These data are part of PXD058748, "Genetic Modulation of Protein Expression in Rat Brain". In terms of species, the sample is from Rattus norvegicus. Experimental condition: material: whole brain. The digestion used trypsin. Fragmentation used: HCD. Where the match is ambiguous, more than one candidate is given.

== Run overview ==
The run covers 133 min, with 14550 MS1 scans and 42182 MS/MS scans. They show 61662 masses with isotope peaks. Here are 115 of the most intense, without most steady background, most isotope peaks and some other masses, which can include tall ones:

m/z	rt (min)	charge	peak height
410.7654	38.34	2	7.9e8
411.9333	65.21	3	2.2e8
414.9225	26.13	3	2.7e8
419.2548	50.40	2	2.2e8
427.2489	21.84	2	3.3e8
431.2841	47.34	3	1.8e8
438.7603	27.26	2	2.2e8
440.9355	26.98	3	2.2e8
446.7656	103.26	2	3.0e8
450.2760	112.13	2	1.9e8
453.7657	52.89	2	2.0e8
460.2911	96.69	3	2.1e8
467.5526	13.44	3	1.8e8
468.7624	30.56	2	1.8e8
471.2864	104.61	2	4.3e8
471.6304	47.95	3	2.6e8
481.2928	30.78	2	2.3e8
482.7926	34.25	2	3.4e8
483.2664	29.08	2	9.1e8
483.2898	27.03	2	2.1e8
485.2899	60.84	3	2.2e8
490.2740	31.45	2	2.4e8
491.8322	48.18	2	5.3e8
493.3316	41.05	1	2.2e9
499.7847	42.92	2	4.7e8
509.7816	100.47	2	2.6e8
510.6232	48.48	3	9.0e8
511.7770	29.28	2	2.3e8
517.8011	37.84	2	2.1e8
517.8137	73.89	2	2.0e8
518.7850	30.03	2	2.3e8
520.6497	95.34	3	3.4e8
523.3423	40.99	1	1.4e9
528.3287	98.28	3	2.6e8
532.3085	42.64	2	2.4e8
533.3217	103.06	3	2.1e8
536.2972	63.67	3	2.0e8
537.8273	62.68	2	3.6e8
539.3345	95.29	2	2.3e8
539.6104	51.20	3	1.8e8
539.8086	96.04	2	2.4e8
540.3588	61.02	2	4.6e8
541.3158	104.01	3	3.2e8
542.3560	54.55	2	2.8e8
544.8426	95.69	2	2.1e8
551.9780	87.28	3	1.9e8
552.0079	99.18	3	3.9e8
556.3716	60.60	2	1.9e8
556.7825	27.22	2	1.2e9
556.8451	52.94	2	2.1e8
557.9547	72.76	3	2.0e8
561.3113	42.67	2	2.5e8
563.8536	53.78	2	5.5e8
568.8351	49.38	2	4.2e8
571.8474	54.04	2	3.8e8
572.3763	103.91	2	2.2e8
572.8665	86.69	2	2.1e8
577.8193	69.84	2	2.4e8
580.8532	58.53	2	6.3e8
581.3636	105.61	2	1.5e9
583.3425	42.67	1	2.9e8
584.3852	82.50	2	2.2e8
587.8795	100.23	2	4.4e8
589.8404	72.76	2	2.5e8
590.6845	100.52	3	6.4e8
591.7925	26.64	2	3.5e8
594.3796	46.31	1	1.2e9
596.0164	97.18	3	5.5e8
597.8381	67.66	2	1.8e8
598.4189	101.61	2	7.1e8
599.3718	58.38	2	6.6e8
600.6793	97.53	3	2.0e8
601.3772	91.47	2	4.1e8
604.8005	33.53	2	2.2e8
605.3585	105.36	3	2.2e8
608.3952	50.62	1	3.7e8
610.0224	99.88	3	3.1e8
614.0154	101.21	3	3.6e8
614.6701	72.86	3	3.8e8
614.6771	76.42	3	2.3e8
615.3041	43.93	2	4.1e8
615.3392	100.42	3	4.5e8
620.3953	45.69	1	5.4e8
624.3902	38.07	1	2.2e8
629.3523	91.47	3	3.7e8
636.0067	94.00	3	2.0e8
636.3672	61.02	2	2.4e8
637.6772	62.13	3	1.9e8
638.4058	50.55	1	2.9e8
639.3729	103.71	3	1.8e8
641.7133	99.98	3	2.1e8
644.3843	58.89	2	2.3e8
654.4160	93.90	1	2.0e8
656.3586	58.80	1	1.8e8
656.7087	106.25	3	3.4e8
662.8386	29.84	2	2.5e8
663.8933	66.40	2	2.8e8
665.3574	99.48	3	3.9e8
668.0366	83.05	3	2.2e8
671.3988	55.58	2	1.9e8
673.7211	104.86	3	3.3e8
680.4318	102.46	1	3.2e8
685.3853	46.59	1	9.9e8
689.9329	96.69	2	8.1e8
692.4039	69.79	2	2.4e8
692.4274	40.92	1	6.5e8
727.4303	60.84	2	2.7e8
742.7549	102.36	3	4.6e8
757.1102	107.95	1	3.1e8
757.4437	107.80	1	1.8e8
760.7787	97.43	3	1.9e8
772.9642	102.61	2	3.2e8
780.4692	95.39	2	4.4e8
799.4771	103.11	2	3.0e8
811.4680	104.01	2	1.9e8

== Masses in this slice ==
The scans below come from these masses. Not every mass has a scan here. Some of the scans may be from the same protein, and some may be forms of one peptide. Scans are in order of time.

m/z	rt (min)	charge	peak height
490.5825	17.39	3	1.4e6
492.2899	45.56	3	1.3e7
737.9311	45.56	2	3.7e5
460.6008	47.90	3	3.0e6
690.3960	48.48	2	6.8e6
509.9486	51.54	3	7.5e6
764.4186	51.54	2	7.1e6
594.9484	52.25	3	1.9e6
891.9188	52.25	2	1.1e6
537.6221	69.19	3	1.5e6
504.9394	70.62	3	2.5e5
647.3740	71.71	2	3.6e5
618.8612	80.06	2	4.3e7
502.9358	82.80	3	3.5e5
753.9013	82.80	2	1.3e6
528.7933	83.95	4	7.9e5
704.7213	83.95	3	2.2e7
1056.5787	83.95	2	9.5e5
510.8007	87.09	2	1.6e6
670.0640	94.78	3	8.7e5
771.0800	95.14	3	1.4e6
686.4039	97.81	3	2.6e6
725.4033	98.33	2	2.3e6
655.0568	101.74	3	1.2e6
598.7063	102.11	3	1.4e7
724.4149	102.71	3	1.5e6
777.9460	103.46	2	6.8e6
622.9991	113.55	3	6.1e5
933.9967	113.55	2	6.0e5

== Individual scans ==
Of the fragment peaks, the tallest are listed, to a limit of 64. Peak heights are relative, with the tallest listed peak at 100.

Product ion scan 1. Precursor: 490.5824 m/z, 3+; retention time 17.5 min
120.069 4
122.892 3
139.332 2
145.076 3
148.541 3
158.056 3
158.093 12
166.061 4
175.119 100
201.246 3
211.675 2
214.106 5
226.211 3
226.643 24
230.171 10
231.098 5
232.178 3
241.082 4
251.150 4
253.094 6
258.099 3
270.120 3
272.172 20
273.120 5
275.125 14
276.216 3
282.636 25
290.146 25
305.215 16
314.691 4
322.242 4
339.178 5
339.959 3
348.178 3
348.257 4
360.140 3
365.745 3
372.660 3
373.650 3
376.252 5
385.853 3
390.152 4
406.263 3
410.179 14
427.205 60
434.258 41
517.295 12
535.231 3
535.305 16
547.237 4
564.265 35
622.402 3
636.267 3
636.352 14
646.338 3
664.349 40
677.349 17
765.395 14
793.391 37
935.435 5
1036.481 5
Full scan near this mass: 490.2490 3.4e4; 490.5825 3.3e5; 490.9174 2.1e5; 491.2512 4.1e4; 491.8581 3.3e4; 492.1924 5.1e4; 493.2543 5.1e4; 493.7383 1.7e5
Ions assigned: y1 (175.119) | y2 (290.146) | y3 (427.205) | y3++ (214.106) | y4 (564.265) | y4++ (282.636) | y5 (677.349) | y5++ (339.178) | y7 (935.435) | y8 (1036.481) | b1 (434.258) | b2 (535.305) | b3 (664.349) | b4 (793.391) | y1-NH3 (158.093) | y2-NH3 (273.120) | y3-NH3 (410.179) | y4-NH3 (547.237) | b2-H2O (517.295) | b3-H2O (646.338) | a1 (406.263) | a3 (636.352) | a4 (765.395) | int. TE (231.098) | int. LH (251.150) | int. HD (253.094) | int. HH (275.125) | int. TEE (360.140) | int. HHD (390.152) | tag ion (305.215)
ID: [TMTpro]-ETEELHHDR (secure, 99%)
Protein: Endothelial differentiation-related factor 1 (Edf1, P69736)

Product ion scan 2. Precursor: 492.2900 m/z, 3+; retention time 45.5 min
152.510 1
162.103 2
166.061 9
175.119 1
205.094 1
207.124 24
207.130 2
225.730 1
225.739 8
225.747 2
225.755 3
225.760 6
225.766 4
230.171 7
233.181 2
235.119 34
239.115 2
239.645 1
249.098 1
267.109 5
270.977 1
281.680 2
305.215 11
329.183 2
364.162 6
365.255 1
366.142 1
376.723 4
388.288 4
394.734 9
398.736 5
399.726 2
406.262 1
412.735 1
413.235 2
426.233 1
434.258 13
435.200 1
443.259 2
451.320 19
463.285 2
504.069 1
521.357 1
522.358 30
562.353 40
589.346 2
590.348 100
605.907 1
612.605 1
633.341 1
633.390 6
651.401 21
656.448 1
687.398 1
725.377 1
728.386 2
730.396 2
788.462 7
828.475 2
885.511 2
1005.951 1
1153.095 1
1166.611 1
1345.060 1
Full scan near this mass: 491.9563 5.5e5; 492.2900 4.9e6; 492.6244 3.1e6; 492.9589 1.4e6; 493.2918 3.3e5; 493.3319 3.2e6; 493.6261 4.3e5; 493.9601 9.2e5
Ions assigned: y1 (451.320) | y2 (522.358) | y3 (651.401) | y4 (788.462) | y4++ (394.734) | y5 (885.511) | y5++ (443.259) | b1 (434.258) | b3 (590.348) | b4 (687.398) | b5++ (412.735) | y3-H2O (633.390) | a1 (406.262) | a2 (463.285) | a3 (562.353) | int. PH-CO (207.124) | int. PH (235.119) | int. HE-CO (239.115) | int. HE-H2O (249.098) | int. HE (267.109) | int. PHE (364.162) | int. PHEA (435.200) | tag ion (305.215)
ID: [TMTpro]-EGVPHEAK[TMTpro] (secure, 99%)
Protein: Zinc finger FYVE domain-containing protein 1 (Zfyve1, D4A3T4)

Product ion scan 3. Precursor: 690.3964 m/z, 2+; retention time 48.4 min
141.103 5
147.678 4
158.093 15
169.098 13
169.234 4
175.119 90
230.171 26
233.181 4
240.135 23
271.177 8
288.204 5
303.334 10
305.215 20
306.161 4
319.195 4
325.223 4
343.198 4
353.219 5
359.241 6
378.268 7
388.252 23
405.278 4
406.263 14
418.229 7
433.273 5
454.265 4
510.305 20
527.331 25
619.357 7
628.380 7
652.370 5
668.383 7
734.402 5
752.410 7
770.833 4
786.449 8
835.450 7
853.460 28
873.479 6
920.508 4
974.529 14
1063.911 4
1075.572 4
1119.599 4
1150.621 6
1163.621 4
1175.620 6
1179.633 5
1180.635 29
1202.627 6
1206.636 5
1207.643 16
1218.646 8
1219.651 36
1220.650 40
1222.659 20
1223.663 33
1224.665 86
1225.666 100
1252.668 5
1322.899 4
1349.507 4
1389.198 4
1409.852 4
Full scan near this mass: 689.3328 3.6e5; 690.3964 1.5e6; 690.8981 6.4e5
Ions assigned: y1 (175.119) | y2 (288.204) | y3 (359.241) | y5 (527.331) | y6 (628.380) | y8 (786.449) | y9 (873.479) | y10 (974.529) | b1 (406.263) | b5 (752.410) | b6 (853.460) | y1-NH3 (158.093) | y2-NH3 (271.177) | y5-NH3 (510.305) | b5-H2O (734.402) | b6-H2O (835.450) | a1 (378.268) | int. PAA (240.135) | int. PAAI (353.219) | tag ion (305.215)
ID: [TMTpro]-TTSGTTPAAIR (secure, 99%)
Protein: Macrophage-capping protein (Capg, Q6AYC4)

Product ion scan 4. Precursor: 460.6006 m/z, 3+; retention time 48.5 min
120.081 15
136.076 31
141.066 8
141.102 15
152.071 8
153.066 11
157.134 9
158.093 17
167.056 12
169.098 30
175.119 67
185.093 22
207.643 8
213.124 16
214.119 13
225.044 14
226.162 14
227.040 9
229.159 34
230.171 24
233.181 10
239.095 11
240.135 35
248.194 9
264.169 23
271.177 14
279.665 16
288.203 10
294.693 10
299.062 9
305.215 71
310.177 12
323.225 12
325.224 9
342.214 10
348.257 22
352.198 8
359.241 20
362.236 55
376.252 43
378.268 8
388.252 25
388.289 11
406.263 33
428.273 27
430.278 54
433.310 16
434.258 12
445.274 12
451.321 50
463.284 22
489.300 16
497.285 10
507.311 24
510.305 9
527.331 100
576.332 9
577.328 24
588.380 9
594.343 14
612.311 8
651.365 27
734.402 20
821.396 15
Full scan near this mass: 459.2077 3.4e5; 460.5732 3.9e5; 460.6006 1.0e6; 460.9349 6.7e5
Same neutral mass as scan 3, at another charge and at about the same time. Recurring here: scan 3's b1, y1, y2, y3 and y5.
Ions assigned: y1 (175.119) | y2 (288.203) | y3 (359.241) | y4 (430.278) | y5 (527.331) | y5++ (264.169) | b1 (406.263) | b2 (507.311) | b3 (594.343) | b4 (651.365) | y1-NH3 (158.093) | y2-NH3 (271.177) | y3-NH3 (342.214) | y5-NH3 (510.305) | b2-H2O (489.300) | b3-H2O (576.332) | b5-H2O (734.402) | a1 (378.268) | int. PAA (240.135) | tag ion (305.215)
ID: [TMTpro]-TTSGTTPAAIR (secure, 99%)
Protein: Macrophage-capping protein (Capg, Q6AYC4)

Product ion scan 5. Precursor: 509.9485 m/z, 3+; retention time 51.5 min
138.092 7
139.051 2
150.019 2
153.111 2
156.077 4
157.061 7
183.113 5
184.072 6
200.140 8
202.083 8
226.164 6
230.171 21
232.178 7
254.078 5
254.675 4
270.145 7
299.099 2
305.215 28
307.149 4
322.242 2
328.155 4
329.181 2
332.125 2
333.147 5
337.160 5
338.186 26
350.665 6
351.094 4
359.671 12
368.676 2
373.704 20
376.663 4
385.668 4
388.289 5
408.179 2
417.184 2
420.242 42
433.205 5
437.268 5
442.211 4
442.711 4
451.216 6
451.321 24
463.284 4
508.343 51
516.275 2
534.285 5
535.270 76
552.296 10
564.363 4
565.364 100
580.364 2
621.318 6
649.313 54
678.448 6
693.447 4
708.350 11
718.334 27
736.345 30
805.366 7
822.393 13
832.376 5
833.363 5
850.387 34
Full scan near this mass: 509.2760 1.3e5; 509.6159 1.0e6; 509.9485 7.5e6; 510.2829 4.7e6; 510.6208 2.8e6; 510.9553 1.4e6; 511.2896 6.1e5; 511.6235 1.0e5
Ions assigned: y1 (451.321) | y1++ (226.164) | y2 (508.343) | y2++ (254.675) | y3 (565.364) | y4 (678.448) | b1 (420.242) | b2 (535.270) | b3 (649.313) | b4 (736.345) | b5 (850.387) | b4-H2O (718.334) | b5-H2O (832.376) | b5-NH3 (833.363) | a3 (621.318) | a4 (708.350) | a5 (822.393) | int. NS-H2O (184.072) | int. NS (202.083) | tag ion (305.215)
ID: [TMTpro]-DDNSNLGGK[TMTpro] (secure, 99%)
Protein: Secretogranin-3 (Scg3, P47868)

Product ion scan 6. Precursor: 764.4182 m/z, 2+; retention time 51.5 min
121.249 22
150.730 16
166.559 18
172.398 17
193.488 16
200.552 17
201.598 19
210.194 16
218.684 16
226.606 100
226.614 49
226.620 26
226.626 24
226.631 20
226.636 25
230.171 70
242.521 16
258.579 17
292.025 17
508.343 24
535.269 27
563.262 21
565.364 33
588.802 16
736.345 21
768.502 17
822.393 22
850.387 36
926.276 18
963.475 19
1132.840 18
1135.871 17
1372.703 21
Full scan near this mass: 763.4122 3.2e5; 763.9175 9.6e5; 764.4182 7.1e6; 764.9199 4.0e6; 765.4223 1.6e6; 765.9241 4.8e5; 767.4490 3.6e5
Same neutral mass as scan 5, in a different charge state and at about the same time. The peaks in common include scan 5's b2, b4, b5, y2 and y3.
Ions assigned: y2 (508.343) | y3 (565.364) | b2 (535.269) | b4 (736.345) | b5 (850.387) | b6 (963.475) | a5 (822.393)
ID: [TMTpro]-DDNSNLGGK[TMTpro] (secure, 99%)
Protein: Secretogranin-3 (Scg3, P47868)

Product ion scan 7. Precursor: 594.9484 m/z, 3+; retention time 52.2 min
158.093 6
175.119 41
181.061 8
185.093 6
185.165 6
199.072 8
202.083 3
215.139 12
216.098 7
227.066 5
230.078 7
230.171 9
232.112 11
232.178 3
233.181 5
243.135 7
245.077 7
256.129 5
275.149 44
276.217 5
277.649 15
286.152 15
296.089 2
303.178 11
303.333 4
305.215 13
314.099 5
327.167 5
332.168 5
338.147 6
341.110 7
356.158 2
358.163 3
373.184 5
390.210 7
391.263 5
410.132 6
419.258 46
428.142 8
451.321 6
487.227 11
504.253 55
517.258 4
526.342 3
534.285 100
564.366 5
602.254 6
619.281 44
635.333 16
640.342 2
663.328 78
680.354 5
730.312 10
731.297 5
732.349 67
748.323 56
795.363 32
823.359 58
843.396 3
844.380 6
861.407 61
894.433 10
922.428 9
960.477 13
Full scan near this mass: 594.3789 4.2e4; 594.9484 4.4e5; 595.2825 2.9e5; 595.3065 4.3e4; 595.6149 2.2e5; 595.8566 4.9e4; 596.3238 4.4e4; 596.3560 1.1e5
Ions assigned: y1 (175.119) | y2 (303.178) | y3 (390.210) | y4 (504.253) | y5 (619.281) | y6 (748.323) | y7 (861.407) | y8 (960.477) | b1 (419.258) | b2 (534.285) | b3 (663.328) | b4 (823.359) | b5 (922.428) | y1-NH3 (158.093) | y2-NH3 (286.152) | y3-NH3 (373.184) | y4-NH3 (487.227) | y5-NH3 (602.254) | y6-H2O (730.312) | y6-NH3 (731.297) | y7-H2O (843.396) | y7-NH3 (844.380) | b2-NH3 (517.258) | a1 (391.263) | a3 (635.333) | a4 (795.363) | a5 (894.433) | int. NS (202.083) | int. LE-CO (215.139) | int. SQ (216.098) | int. DE-H2O (227.066) | int. DN (230.078) | int. LE (243.135) | int. DE (245.077) | int. LED (358.163) | tag ion (305.215)
ID: [TMTpro]-NDEC[Carbamidomethyl]VLEDNSQR (secure, 99%)
Protein: Microtubule-actin cross-linking factor 1 (Macf1, D3ZHV2)

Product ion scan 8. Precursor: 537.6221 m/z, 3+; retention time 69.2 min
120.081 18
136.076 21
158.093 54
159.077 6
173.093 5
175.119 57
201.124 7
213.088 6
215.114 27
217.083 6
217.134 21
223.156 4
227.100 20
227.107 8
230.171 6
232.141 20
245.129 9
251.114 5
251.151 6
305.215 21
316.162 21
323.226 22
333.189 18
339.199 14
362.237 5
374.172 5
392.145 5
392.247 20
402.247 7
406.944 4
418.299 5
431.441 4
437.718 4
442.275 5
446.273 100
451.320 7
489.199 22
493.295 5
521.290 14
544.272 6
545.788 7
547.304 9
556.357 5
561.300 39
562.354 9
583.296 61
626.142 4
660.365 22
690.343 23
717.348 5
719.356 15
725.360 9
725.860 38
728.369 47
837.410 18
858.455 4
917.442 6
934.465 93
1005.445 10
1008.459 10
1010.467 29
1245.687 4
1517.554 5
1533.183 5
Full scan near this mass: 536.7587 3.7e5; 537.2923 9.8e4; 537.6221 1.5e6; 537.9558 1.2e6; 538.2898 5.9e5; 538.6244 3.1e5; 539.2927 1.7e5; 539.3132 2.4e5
Ions assigned: y1 (175.119) | y2 (232.141) | y3 (333.189) | y4 (446.273) | y5 (561.300) | y6 (690.343) | y7 (837.410) | y8 (934.465) | y9++ (545.788) | b1 (392.247) | b2 (521.290) | b3++ (339.199) | b7++ (583.296) | y1-NH3 (158.093) | y2-NH3 (215.114) | y3-NH3 (316.162) | y5-NH3 (544.272) | y8-NH3 (917.442) | b3-NH3 (660.365) | a2 (493.295) | int. TG (159.077) | int. PF-CO (217.134) | int. PF (245.129) | int. PFE (374.172) | int. FED (392.145) | int. PFED (489.199) | imm F (120.081) | tag ion (305.215)
ID: [TMTpro]-SERPFEDITGR (secure, 99%)
Protein: Optineurin (Optn, Q8R5M4)

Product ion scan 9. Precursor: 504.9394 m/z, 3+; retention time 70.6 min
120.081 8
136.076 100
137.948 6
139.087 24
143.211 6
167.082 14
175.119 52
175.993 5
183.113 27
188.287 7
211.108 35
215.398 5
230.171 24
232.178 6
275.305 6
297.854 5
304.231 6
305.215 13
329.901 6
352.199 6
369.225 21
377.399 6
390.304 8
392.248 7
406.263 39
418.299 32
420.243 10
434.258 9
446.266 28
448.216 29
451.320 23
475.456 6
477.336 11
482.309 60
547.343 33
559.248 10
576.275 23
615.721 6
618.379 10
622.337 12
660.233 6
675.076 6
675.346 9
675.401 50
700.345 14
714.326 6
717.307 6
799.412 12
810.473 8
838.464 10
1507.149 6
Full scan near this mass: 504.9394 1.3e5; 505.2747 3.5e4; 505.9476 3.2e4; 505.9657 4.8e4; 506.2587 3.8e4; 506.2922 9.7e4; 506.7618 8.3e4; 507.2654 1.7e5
Ions assigned: y1 (175.119) | y4 (448.216) | y5 (576.275) | y6 (675.346) | b1 (418.299) | b2 (547.343) | b3 (618.379) | b4 (675.401) | b5 (838.464) | y5-NH3 (559.248) | a1 (390.304) | a5 (810.473) | imm Y (136.076) | tag ion (305.215)
ID: [TMTpro]-IEAGYVQTGDR (secure, 99%)
Protein: HBS1-like protein (Hbs1l, Q6AXM7)

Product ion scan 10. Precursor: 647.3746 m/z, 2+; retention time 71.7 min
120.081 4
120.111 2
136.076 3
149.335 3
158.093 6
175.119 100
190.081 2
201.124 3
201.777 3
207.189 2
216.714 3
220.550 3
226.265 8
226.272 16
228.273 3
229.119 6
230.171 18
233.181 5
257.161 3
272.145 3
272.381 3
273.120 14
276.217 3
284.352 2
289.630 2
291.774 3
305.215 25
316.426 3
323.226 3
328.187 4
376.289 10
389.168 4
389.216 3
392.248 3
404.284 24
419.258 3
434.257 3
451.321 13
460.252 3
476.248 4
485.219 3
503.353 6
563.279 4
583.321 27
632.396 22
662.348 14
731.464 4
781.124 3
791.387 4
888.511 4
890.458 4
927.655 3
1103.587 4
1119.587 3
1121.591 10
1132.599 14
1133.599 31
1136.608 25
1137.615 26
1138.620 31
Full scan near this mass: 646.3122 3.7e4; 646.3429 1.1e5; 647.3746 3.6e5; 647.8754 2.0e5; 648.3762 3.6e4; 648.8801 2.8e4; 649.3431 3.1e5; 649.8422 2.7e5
Ions assigned: y1 (175.119) | y3 (389.216) | y4 (476.248) | y5 (563.279) | y6 (662.348) | y7 (791.387) | y8 (890.458) | b1 (404.284) | b2 (503.353) | b3 (632.396) | b4 (731.464) | y1-NH3 (158.093) | y2-NH3 (273.120) | a1 (376.289) | int. VEV (328.187) | int. SSVD (389.168) | tag ion (305.215)
ID: [TMTpro]-VVEVSSVDR (secure, 99%)
Protein: G protein nucleolar 3 like (Gnl3l, D3ZMZ9)

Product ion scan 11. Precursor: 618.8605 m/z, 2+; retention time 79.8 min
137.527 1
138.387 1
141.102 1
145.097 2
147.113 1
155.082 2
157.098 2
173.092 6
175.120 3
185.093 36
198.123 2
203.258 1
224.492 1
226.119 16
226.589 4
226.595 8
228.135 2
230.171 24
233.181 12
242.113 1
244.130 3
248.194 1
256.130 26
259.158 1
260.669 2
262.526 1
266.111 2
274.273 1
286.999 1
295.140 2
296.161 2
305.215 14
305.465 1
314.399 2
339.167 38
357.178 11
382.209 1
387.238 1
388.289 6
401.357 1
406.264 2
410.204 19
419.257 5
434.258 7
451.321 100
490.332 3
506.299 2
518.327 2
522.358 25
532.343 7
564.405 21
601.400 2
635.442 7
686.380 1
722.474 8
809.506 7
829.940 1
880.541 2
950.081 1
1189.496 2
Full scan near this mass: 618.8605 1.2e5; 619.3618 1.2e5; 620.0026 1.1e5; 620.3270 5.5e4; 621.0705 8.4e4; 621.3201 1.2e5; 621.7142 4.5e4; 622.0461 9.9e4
Ions assigned: y1 (451.321) | y2 (564.405) | y3 (635.442) | y4 (722.474) | y5 (809.506) | y6 (880.541) | b2 (185.093) | b3 (256.130) | b4 (357.178) | b4-H2O (339.167) | b5-H2O (410.204) | a2 (157.098) | a3 (228.135) | int. AT-CO (145.097) | int. AT-H2O (155.082) | int. AT (173.092) | int. AAT-H2O (226.119) | int. AAT (244.130) | tag ion (305.215)
ID: [Acetyl]-AAATASSALK[TMTpro] (secure, 99%)
Protein: Conserved oligomeric Golgi complex subunit 1 (Cog1, A0A8I6AFV4)

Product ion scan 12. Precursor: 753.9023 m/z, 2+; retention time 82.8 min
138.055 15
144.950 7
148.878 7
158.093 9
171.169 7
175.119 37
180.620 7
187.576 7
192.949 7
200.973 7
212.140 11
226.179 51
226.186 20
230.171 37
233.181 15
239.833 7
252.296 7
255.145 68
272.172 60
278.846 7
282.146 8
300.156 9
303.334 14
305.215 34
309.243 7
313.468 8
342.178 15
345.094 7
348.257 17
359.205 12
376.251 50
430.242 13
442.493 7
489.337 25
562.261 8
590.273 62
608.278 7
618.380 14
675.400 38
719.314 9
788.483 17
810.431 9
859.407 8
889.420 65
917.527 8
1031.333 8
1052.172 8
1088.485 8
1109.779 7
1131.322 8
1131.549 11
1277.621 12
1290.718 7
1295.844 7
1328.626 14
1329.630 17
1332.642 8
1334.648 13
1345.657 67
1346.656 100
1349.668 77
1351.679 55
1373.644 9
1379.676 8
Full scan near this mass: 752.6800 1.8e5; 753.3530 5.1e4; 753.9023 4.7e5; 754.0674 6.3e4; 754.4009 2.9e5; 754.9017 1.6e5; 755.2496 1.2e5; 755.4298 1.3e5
Ions assigned: y1 (175.119) | y2 (272.172) | y3 (359.205) | y4 (430.242) | y5 (590.273) | y6 (719.314) | y8 (889.420) | y10 (1131.549) | b1 (376.251) | b2 (489.337) | b3 (618.380) | b4 (675.400) | b5 (788.483) | b6 (917.527) | y1-NH3 (158.093) | y2-NH3 (255.145) | y3-NH3 (342.178) | a1 (348.257) | int. LEG-H2O (282.146) | int. LEG (300.156) | tag ion (305.215)
ID: [TMTpro]-ALEGIEC[Carbamidomethyl]ASPR (secure, 99%)
Protein: TM2 domain-containing protein 2 (Tm2d2, Q566R2)

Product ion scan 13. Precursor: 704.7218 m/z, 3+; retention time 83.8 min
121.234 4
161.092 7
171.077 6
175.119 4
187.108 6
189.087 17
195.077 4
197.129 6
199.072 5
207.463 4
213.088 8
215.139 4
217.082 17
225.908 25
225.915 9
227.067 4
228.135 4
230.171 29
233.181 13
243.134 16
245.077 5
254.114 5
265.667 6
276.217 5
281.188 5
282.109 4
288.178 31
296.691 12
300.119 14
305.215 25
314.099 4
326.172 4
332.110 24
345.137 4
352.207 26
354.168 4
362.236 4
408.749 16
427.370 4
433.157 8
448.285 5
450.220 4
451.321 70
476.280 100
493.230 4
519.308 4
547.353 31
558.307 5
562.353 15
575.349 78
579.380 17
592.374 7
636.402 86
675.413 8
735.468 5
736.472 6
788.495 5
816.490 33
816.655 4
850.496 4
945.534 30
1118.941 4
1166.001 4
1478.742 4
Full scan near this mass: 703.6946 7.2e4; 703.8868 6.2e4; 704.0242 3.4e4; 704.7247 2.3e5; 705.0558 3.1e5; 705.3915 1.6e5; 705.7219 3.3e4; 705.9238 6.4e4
Ions assigned: y1 (451.321) | y2 (579.380) | y3 (636.402) | y4 (735.468) | y5 (850.496) | b1 (362.236) | b2 (476.280) | b3 (575.349) | b5 (816.490) | b6 (945.534) | y2-NH3 (562.353) | a2 (448.285) | a3 (547.353) | a5 (788.495) | int. TS-CO (161.092) | int. TS-H2O (171.077) | int. TS (189.087) | int. SE-H2O (199.072) | int. LE-CO (215.139) | int. SE (217.082) | int. ED-H2O (227.067) | int. VQ (228.135) | int. LE (243.134) | int. ED (245.077) | int. SED-H2O (314.099) | int. SED (332.110) | int. TSED (433.157) | tag ion (305.215)
ID: [TMTpro]-GNVQLETSEDVGQK[TMTpro] (secure, 99%)
Protein: Inositol-trisphosphate 3-kinase A (Itpka, P17105)

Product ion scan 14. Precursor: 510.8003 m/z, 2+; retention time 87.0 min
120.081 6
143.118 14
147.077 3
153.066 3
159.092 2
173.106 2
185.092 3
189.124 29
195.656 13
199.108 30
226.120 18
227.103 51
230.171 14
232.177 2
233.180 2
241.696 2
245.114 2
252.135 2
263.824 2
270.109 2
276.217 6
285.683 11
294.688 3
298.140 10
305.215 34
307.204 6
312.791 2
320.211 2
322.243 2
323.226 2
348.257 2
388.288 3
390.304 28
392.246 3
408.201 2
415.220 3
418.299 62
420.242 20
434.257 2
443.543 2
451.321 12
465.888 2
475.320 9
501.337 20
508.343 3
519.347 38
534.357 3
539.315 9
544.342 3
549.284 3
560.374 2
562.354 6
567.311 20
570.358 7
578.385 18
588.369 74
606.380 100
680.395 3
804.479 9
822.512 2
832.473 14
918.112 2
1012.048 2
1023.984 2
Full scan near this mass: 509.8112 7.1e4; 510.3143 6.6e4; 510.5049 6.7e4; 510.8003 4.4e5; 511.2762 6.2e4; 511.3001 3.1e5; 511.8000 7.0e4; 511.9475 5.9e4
Ions assigned: y2 (189.124) | y4 (415.220) | b1 (418.299) | b2 (519.347) | b3 (606.380) | b5 (832.473) | b2-H2O (501.337) | b3-H2O (588.369) | a1 (390.304) | a3 (578.385) | a5 (804.479) | int. SP (185.092) | int. PE-CO (199.108) | int. PE (227.103) | int. PEA (298.140) | tag ion (305.215)
ID: [TMTpro]-ITSPEAV (favoured, 65%)
Protein: Large ribosomal subunit protein bL9m (Mrpl9, Q641X9), if the peptide is right

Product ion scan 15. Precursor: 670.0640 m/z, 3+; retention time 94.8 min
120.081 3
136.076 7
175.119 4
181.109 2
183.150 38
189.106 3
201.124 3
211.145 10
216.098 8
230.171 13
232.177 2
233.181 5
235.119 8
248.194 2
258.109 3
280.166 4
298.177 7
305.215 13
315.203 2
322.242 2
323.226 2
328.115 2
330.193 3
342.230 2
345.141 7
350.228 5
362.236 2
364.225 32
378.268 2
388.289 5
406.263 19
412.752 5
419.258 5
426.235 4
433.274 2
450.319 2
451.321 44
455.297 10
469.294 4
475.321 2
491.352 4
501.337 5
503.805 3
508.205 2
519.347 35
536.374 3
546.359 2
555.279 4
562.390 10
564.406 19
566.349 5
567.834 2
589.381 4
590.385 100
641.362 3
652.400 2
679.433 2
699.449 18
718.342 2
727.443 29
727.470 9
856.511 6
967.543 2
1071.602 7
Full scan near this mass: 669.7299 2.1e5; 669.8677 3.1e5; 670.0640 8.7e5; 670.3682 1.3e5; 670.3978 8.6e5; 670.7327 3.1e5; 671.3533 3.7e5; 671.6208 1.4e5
Ions assigned: y1 (451.321) | y2 (564.406) | y3 (727.470) | y4 (856.511) | y6 (1071.602) | b1 (406.263) | b2 (519.347) | b3 (590.385) | b4 (727.443) | b4++ (364.225) | b5++ (412.752) | b6++ (469.294) | b9++ (641.362) | y5-NH3 (967.543) | b2-H2O (501.337) | b7-H2O++ (503.805) | b8-H2O++ (567.834) | a1 (378.268) | a2 (491.352) | a3 (562.390) | a4 (699.449) | int. PI-CO (183.150) | int. IS (201.124) | int. PI (211.145) | int. SQ (216.098) | int. HP (235.119) | int. QE (258.109) | int. PIS-H2O (280.166) | int. PIS (298.177) | int. SQE (345.141) | int. PISQ (426.235) | int. SQEY (508.205) | int. PISQE (555.279) | int. PISQEY (718.342) | imm Y (136.076) | tag ion (305.215)
ID: [TMTpro]-TLAHPISQEYLK[TMTpro] (secure, 99%)
Protein: Conserved oligomeric Golgi complex subunit 1 (Cog1, A0A8I6AFV4)

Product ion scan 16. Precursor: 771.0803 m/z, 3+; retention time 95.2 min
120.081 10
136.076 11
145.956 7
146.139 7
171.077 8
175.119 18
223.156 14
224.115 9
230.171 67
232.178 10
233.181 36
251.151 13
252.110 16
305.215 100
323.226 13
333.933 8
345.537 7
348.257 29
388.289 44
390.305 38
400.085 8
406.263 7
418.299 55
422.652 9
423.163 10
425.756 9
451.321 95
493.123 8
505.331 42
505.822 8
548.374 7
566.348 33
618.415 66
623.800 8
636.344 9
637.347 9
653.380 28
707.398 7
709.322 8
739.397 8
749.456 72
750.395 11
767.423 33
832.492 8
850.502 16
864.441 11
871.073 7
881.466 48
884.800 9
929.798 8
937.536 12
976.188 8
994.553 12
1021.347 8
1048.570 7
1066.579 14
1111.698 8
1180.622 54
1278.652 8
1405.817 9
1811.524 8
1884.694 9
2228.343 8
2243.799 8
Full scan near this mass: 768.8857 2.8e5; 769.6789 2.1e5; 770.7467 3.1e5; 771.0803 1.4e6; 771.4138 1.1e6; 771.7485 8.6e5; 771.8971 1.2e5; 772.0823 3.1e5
Ions assigned: y1 (451.321) | y2 (566.348) | y3 (653.380) | y4 (767.423) | y5 (881.466) | y6 (994.553) | b1 (418.299) | b2 (505.331) | b3 (618.415) | b4 (749.456) | b5 (850.502) | b6 (937.536) | b7 (1066.579) | b8 (1180.622) | y4-NH3 (750.395) | y5-NH3 (864.441) | b5-H2O (832.492) | b7-H2O (1048.570) | a1 (390.305) | int. HL-CO (223.156) | int. NH-CO (224.115) | int. HL (251.151) | int. NH (252.110) | tag ion (305.215)
ID: [TMTpro]-LSIMTSENHLNNSDK[TMTpro] (secure, 99%)
Protein: FERM domain containing kindlin 2 (Fermt2, A0A8I6G699)

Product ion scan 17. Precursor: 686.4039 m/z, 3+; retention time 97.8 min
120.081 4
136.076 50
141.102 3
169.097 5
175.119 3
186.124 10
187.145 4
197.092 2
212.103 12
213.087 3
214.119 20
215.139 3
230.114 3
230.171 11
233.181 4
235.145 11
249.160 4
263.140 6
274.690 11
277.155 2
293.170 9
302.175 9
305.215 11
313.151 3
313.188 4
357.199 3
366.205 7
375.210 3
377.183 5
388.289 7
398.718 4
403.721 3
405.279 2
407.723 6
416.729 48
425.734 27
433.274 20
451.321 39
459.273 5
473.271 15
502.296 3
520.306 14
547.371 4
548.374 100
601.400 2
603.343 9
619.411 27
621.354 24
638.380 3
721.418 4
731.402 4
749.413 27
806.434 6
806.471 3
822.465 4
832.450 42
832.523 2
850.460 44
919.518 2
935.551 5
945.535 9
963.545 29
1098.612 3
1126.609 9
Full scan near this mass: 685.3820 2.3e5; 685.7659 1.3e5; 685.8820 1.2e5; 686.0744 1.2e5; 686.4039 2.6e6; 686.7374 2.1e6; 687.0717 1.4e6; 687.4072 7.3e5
Ions assigned: y1 (451.321) | y2 (548.374) | y2++ (274.690) | y3 (619.411) | y5 (832.523) | b1 (433.274) | b2 (520.306) | b3 (621.354) | b4 (749.413) | b5 (850.460) | b6 (963.545) | b7 (1126.609) | y3-H2O (601.400) | b2-H2O (502.296) | b3-H2O (603.343) | b4-H2O (731.402) | b5-H2O (832.450) | b6-H2O (945.535) | a1 (405.279) | a4 (721.418) | a5 (822.465) | a6 (935.551) | a7 (1098.612) | int. AP-CO (141.102) | int. AP (169.097) | int. VN-CO (186.124) | int. TL-CO (187.145) | int. TQ-H2O (212.103) | int. VN (214.119) | int. TL (215.139) | int. TQ (230.114) | int. YV-CO (235.145) | int. LY-CO (249.160) | int. YV (263.140) | int. LY (277.155) | int. VNV (313.188) | int. YVN (377.183) | imm Y (136.076) | tag ion (305.215)
ID: [TMTpro]-QSTQTLYVNVAPK[TMTpro] (secure, 99%)
Protein: Vascular cell adhesion protein 1 (Vcam1, P29534)

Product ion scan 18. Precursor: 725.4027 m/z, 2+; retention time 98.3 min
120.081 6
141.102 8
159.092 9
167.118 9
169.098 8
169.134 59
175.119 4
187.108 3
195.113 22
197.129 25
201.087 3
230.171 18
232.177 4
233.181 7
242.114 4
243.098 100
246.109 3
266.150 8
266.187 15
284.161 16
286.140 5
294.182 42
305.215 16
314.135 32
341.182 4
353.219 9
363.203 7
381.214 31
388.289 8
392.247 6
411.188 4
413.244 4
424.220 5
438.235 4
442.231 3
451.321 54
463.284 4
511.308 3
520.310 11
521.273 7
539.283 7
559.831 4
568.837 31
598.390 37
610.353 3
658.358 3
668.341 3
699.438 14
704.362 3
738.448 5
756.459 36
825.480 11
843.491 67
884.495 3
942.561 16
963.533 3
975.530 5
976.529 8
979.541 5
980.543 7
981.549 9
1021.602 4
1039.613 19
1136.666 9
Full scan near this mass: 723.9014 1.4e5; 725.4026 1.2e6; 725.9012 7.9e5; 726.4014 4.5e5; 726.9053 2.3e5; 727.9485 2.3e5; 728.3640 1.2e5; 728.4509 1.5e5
Ions assigned: y1 (451.321) | y2 (598.390) | y3 (699.438) | y4 (756.459) | y5 (843.491) | y6 (942.561) | y7 (1039.613) | y7++ (520.310) | y8 (1136.666) | y8++ (568.837) | b2 (243.098) | b3 (314.135) | b4 (411.188) | y4-H2O (738.448) | y5-H2O (825.480) | y5-H2O++ (413.244) | y7-H2O (1021.602) | y7-H2O++ (511.308) | y8-H2O++ (559.831) | a3 (286.140) | int. AP-CO (141.102) | int. PP-CO (167.118) | int. AP (169.098) | int. PV-CO (169.134) | int. VS (187.108) | int. PP (195.113) | int. PV (197.129) | int. EA (201.087) | int. SGT (246.109) | int. APP (266.150) | int. PVS (284.161) | int. PPV (294.182) | int. PVSG (341.182) | int. PPVS (381.214) | int. PPVSG (438.235) | int. PVSGT (442.231) | int. PPVSGT (539.283) | imm F (120.081) | tag ion (305.215)
ID: [Acetyl]-AEAPPVSGTFK[TMTpro] (secure, 99%)
Protein: Nuclear transcription factor, X-box binding 1 (Nfx1, A0ABK0M1C8)

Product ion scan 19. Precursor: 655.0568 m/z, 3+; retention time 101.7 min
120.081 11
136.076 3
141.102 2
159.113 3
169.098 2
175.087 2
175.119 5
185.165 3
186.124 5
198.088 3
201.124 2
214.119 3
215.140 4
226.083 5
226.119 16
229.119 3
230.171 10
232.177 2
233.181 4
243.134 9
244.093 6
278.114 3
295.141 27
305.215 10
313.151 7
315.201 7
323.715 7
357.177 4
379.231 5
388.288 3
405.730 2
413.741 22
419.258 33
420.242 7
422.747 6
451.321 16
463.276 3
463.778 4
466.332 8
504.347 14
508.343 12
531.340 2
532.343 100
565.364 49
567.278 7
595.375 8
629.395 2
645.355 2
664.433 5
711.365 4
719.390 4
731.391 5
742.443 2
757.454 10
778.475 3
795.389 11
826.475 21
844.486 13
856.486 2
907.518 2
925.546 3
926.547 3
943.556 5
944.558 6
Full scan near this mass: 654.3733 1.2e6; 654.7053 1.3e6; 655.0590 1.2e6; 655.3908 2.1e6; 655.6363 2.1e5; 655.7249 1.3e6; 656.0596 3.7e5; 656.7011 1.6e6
Ions assigned: y1 (451.321) | y2 (508.343) | y3 (565.364) | y4 (664.433) | y5 (778.475) | y6 (907.518) | b1 (419.258) | b2 (532.343) | b3 (629.395) | b4 (757.454) | b5 (844.486) | b6 (943.556) | b5-H2O (826.475) | b6-H2O (925.546) | a2 (504.347) | int. NV-CO (186.124) | int. NV (214.119) | int. IE-CO (215.140) | int. EN-H2O (226.083) | int. PQ (226.119) | int. IE (243.134) | int. EN (244.093) | int. PQS-H2O (295.141) | int. PQS (313.151) | int. IEN (357.177) | tag ion (305.215)
ID: [TMTpro]-NLPQSVIENVGGK[TMTpro] (secure, 99%)
Protein: Poly(A) polymerase (Papola, A0A8I6A6U9)

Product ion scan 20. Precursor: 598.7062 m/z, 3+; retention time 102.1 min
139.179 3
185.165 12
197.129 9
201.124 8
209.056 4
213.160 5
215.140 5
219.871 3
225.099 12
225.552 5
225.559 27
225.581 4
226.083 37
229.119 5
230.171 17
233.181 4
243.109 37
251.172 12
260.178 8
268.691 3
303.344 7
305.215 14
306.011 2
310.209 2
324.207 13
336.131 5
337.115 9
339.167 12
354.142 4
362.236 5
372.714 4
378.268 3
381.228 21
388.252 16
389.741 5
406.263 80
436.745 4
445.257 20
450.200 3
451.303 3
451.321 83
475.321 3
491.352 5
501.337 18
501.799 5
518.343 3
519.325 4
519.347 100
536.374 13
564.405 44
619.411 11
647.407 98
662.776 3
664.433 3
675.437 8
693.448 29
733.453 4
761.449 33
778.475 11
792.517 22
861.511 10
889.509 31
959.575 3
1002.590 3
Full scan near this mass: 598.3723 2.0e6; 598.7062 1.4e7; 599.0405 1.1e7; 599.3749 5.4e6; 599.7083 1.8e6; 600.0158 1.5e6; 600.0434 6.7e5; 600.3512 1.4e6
Ions assigned: y1 (451.321) | y2 (564.405) | y3 (693.448) | y4 (792.517) | b1 (406.263) | b2 (519.347) | b3 (647.407) | b4 (761.449) | b5 (889.509) | b6 (1002.590) | y3-H2O (675.437) | y4-NH3++ (388.252) | b2-H2O (501.337) | a1 (378.268) | a2 (491.352) | a3 (619.411) | a4 (733.453) | a5 (861.511) | int. LV-CO (185.165) | int. VE-CO (201.124) | int. LV (213.160) | int. VE (229.119) | int. QN (243.109) | tag ion (305.215)
ID: [TMTpro]-TLQNQLVELK[TMTpro] (secure, 99%)
Protein: Microtubule-actin cross-linking factor 1 (Macf1, D3ZHV2)

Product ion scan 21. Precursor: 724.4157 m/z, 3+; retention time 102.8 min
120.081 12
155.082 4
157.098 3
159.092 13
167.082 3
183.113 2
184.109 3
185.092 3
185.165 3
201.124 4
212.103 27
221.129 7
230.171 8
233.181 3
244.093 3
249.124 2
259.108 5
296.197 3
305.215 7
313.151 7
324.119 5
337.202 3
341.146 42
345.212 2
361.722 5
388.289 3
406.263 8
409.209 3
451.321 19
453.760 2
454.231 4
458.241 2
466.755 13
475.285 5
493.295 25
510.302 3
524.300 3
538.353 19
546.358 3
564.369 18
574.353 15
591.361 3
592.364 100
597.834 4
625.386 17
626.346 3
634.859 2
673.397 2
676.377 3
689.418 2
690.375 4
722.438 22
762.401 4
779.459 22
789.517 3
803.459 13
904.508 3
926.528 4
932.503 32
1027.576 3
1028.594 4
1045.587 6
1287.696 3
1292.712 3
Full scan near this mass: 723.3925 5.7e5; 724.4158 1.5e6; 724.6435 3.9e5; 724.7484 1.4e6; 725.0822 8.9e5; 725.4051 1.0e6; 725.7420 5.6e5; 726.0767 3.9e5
Ions assigned: y1 (451.321) | y2 (538.353) | y3 (625.386) | y4 (722.438) | y4++ (361.722) | y5 (779.459) | y6 (926.528) | y7 (1027.576) | b1 (406.263) | b2 (493.295) | b3 (592.364) | b4 (689.418) | b5 (803.459) | b6 (932.503) | b7 (1045.587) | y10-NH3++ (676.377) | b2-H2O (475.285) | b3-H2O (574.353) | a3 (564.369) | a6 (904.508) | int. GP (155.082) | int. PS-CO (157.098) | int. PS-H2O (167.082) | int. VT-H2O (183.113) | int. PN-CO (184.109) | int. PS (185.092) | int. VT (201.124) | int. PN (212.103) | int. TF-CO (221.129) | int. NE (244.093) | int. TF (249.124) | int. PNE (341.146) | int. PNEL (454.231) | imm F (120.081) | tag ion (305.215)
ID: [TMTpro]-TSVPNELVTFGPSSK[TMTpro] (secure, 99%)
Protein: Protocadherin Fat 2 (Fat2, O88277)

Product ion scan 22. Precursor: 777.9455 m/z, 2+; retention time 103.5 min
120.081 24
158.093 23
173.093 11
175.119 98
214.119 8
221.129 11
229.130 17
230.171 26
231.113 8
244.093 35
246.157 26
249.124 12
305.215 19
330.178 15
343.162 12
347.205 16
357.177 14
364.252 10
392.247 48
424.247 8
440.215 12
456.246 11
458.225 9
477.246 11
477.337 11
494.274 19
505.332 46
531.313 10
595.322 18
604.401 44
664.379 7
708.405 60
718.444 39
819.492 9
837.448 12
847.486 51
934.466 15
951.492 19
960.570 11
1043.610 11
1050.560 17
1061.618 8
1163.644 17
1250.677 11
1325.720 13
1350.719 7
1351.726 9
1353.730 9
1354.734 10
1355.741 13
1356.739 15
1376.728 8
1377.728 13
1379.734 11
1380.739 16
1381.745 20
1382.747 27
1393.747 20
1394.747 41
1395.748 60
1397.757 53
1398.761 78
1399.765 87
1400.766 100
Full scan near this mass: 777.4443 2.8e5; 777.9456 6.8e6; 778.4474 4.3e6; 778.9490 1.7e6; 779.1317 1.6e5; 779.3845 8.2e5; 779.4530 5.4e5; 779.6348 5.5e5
Ions assigned: y1 (175.119) | y2 (246.157) | y3 (347.205) | y4 (494.274) | y5 (595.322) | y6 (708.405) | y7 (837.448) | y8 (951.492) | y9 (1050.560) | y10 (1163.644) | b1 (392.247) | b2 (505.332) | b3 (604.401) | b4 (718.444) | b5 (847.486) | b6 (960.570) | b7 (1061.618) | y1-NH3 (158.093) | y2-NH3 (229.130) | y3-NH3 (330.178) | y4-NH3 (477.246) | y8-NH3 (934.466) | b7-H2O (1043.610) | a1 (364.252) | a2 (477.337) | a5 (819.492) | int. TA (173.093) | int. VN (214.119) | int. TF-CO (221.129) | int. TF-H2O (231.113) | int. NE (244.093) | int. TF (249.124) | int. VNE (343.162) | int. NEL (357.177) | int. LVNE (456.246) | int. NELT (458.225) | imm F (120.081) | tag ion (305.215)
ID: [TMTpro]-SLVNELTFTAR (secure, 99%)
Protein: Delta(3,5)-Delta(2,4)-dienoyl-CoA isomerase, mitochondrial (Ech1, Q62651)

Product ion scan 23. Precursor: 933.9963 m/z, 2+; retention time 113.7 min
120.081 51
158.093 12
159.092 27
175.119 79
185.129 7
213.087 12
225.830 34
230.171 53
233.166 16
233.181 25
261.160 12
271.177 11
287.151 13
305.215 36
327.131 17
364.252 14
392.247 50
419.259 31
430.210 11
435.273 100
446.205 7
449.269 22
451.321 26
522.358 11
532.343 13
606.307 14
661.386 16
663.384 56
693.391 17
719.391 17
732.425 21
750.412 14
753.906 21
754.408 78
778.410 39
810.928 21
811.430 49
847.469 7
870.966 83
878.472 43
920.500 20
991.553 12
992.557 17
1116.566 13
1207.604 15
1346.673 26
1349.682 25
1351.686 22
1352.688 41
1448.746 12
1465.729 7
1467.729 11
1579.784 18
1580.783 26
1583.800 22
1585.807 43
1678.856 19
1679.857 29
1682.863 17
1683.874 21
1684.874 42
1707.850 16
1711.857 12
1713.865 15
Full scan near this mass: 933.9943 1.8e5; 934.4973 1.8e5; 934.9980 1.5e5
Ions assigned: y1 (175.119) | y3 (435.273) | y5 (663.384) | y6 (778.410) | b1 (419.259) | b2 (532.343) | b3 (661.386) | b4 (732.425) | b11 (1579.784) | y1-NH3 (158.093) | y2-NH3 (271.177) | imm F (120.081) | tag ion (305.215) | b11 iso1 (1580.783)
ID: [TMTpro]-NLEALEDDLDFLR (secure, 99%)
Protein: Prefoldin subunit 3 (Vbp1, A6KU95)

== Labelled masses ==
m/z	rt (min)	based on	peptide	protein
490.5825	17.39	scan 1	[TMTpro]-ETEELHHDR	Edf1
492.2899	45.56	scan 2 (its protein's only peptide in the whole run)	[TMTpro]-EGVPHEAK[TMTpro]	Zfyve1 (rests on one peptide)
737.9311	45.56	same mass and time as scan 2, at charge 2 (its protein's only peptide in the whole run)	[TMTpro]-EGVPHEAK[TMTpro]	Zfyve1 (rests on one peptide)
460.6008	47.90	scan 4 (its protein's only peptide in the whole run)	[TMTpro]-TTSGTTPAAIR	Capg (rests on one peptide)
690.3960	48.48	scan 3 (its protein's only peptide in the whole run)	[TMTpro]-TTSGTTPAAIR	Capg (rests on one peptide)
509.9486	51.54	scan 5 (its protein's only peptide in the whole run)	[TMTpro]-DDNSNLGGK[TMTpro]	Scg3 (rests on one peptide)
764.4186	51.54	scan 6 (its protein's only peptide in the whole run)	[TMTpro]-DDNSNLGGK[TMTpro]	Scg3 (rests on one peptide)
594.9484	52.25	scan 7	[TMTpro]-NDEC[Carbamidomethyl]VLEDNSQR	Macf1
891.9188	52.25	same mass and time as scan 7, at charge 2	[TMTpro]-NDEC[Carbamidomethyl]VLEDNSQR	Macf1
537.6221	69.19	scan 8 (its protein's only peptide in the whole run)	[TMTpro]-SERPFEDITGR	Optn (rests on one peptide)
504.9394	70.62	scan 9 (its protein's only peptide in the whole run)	[TMTpro]-IEAGYVQTGDR	Hbs1l (rests on one peptide)
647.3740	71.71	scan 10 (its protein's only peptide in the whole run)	[TMTpro]-VVEVSSVDR	Gnl3l (rests on one peptide)
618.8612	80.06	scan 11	[Acetyl]-AAATASSALK[TMTpro]	Cog1
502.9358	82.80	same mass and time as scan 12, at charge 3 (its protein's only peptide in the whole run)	[TMTpro]-ALEGIEC[Carbamidomethyl]ASPR	Tm2d2 (rests on one peptide)
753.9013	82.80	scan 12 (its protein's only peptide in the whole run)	[TMTpro]-ALEGIEC[Carbamidomethyl]ASPR	Tm2d2 (rests on one peptide)
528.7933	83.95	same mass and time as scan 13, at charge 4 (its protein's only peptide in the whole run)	[TMTpro]-GNVQLETSEDVGQK[TMTpro]	Itpka (rests on one peptide)
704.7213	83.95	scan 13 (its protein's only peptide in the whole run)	[TMTpro]-GNVQLETSEDVGQK[TMTpro]	Itpka (rests on one peptide)
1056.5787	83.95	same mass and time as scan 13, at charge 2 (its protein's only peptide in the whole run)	[TMTpro]-GNVQLETSEDVGQK[TMTpro]	Itpka (rests on one peptide)
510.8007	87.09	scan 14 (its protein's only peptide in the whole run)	[TMTpro]-ITSPEAV (uncertain)	Mrpl9, if the peptide is right (rests on one peptide)
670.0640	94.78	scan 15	[TMTpro]-TLAHPISQEYLK[TMTpro]	Cog1
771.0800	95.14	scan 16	[TMTpro]-LSIMTSENHLNNSDK[TMTpro]	Fermt2
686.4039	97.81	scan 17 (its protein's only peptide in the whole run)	[TMTpro]-QSTQTLYVNVAPK[TMTpro]	Vcam1 (rests on one peptide)
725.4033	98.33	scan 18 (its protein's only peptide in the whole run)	[Acetyl]-AEAPPVSGTFK[TMTpro]	Nfx1 (rests on one peptide)
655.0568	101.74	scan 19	[TMTpro]-NLPQSVIENVGGK[TMTpro]	Papola
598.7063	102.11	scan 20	[TMTpro]-TLQNQLVELK[TMTpro]	Macf1
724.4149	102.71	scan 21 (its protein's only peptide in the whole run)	[TMTpro]-TSVPNELVTFGPSSK[TMTpro]	Fat2 (rests on one peptide)
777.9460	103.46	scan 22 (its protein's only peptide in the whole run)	[TMTpro]-SLVNELTFTAR	Ech1 (rests on one peptide)
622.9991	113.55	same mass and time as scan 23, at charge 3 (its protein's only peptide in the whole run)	[TMTpro]-NLEALEDDLDFLR	Vbp1 (rests on one peptide)
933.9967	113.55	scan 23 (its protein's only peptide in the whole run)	[TMTpro]-NLEALEDDLDFLR	Vbp1 (rests on one peptide)

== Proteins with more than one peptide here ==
- Scans 7 and 20: 2 peptides of Microtubule-actin cross-linking factor 1 (Macf1, D3ZHV2). These scans cover residues 889-900 and 2810-2819 of its 5430 residues.
- Scans 11 and 15: 2 peptides of Conserved oligomeric Golgi complex subunit 1 (Cog1, A0A8I6AFV4). These scans cover residues 24-33 and 358-369 of its 1002 residues.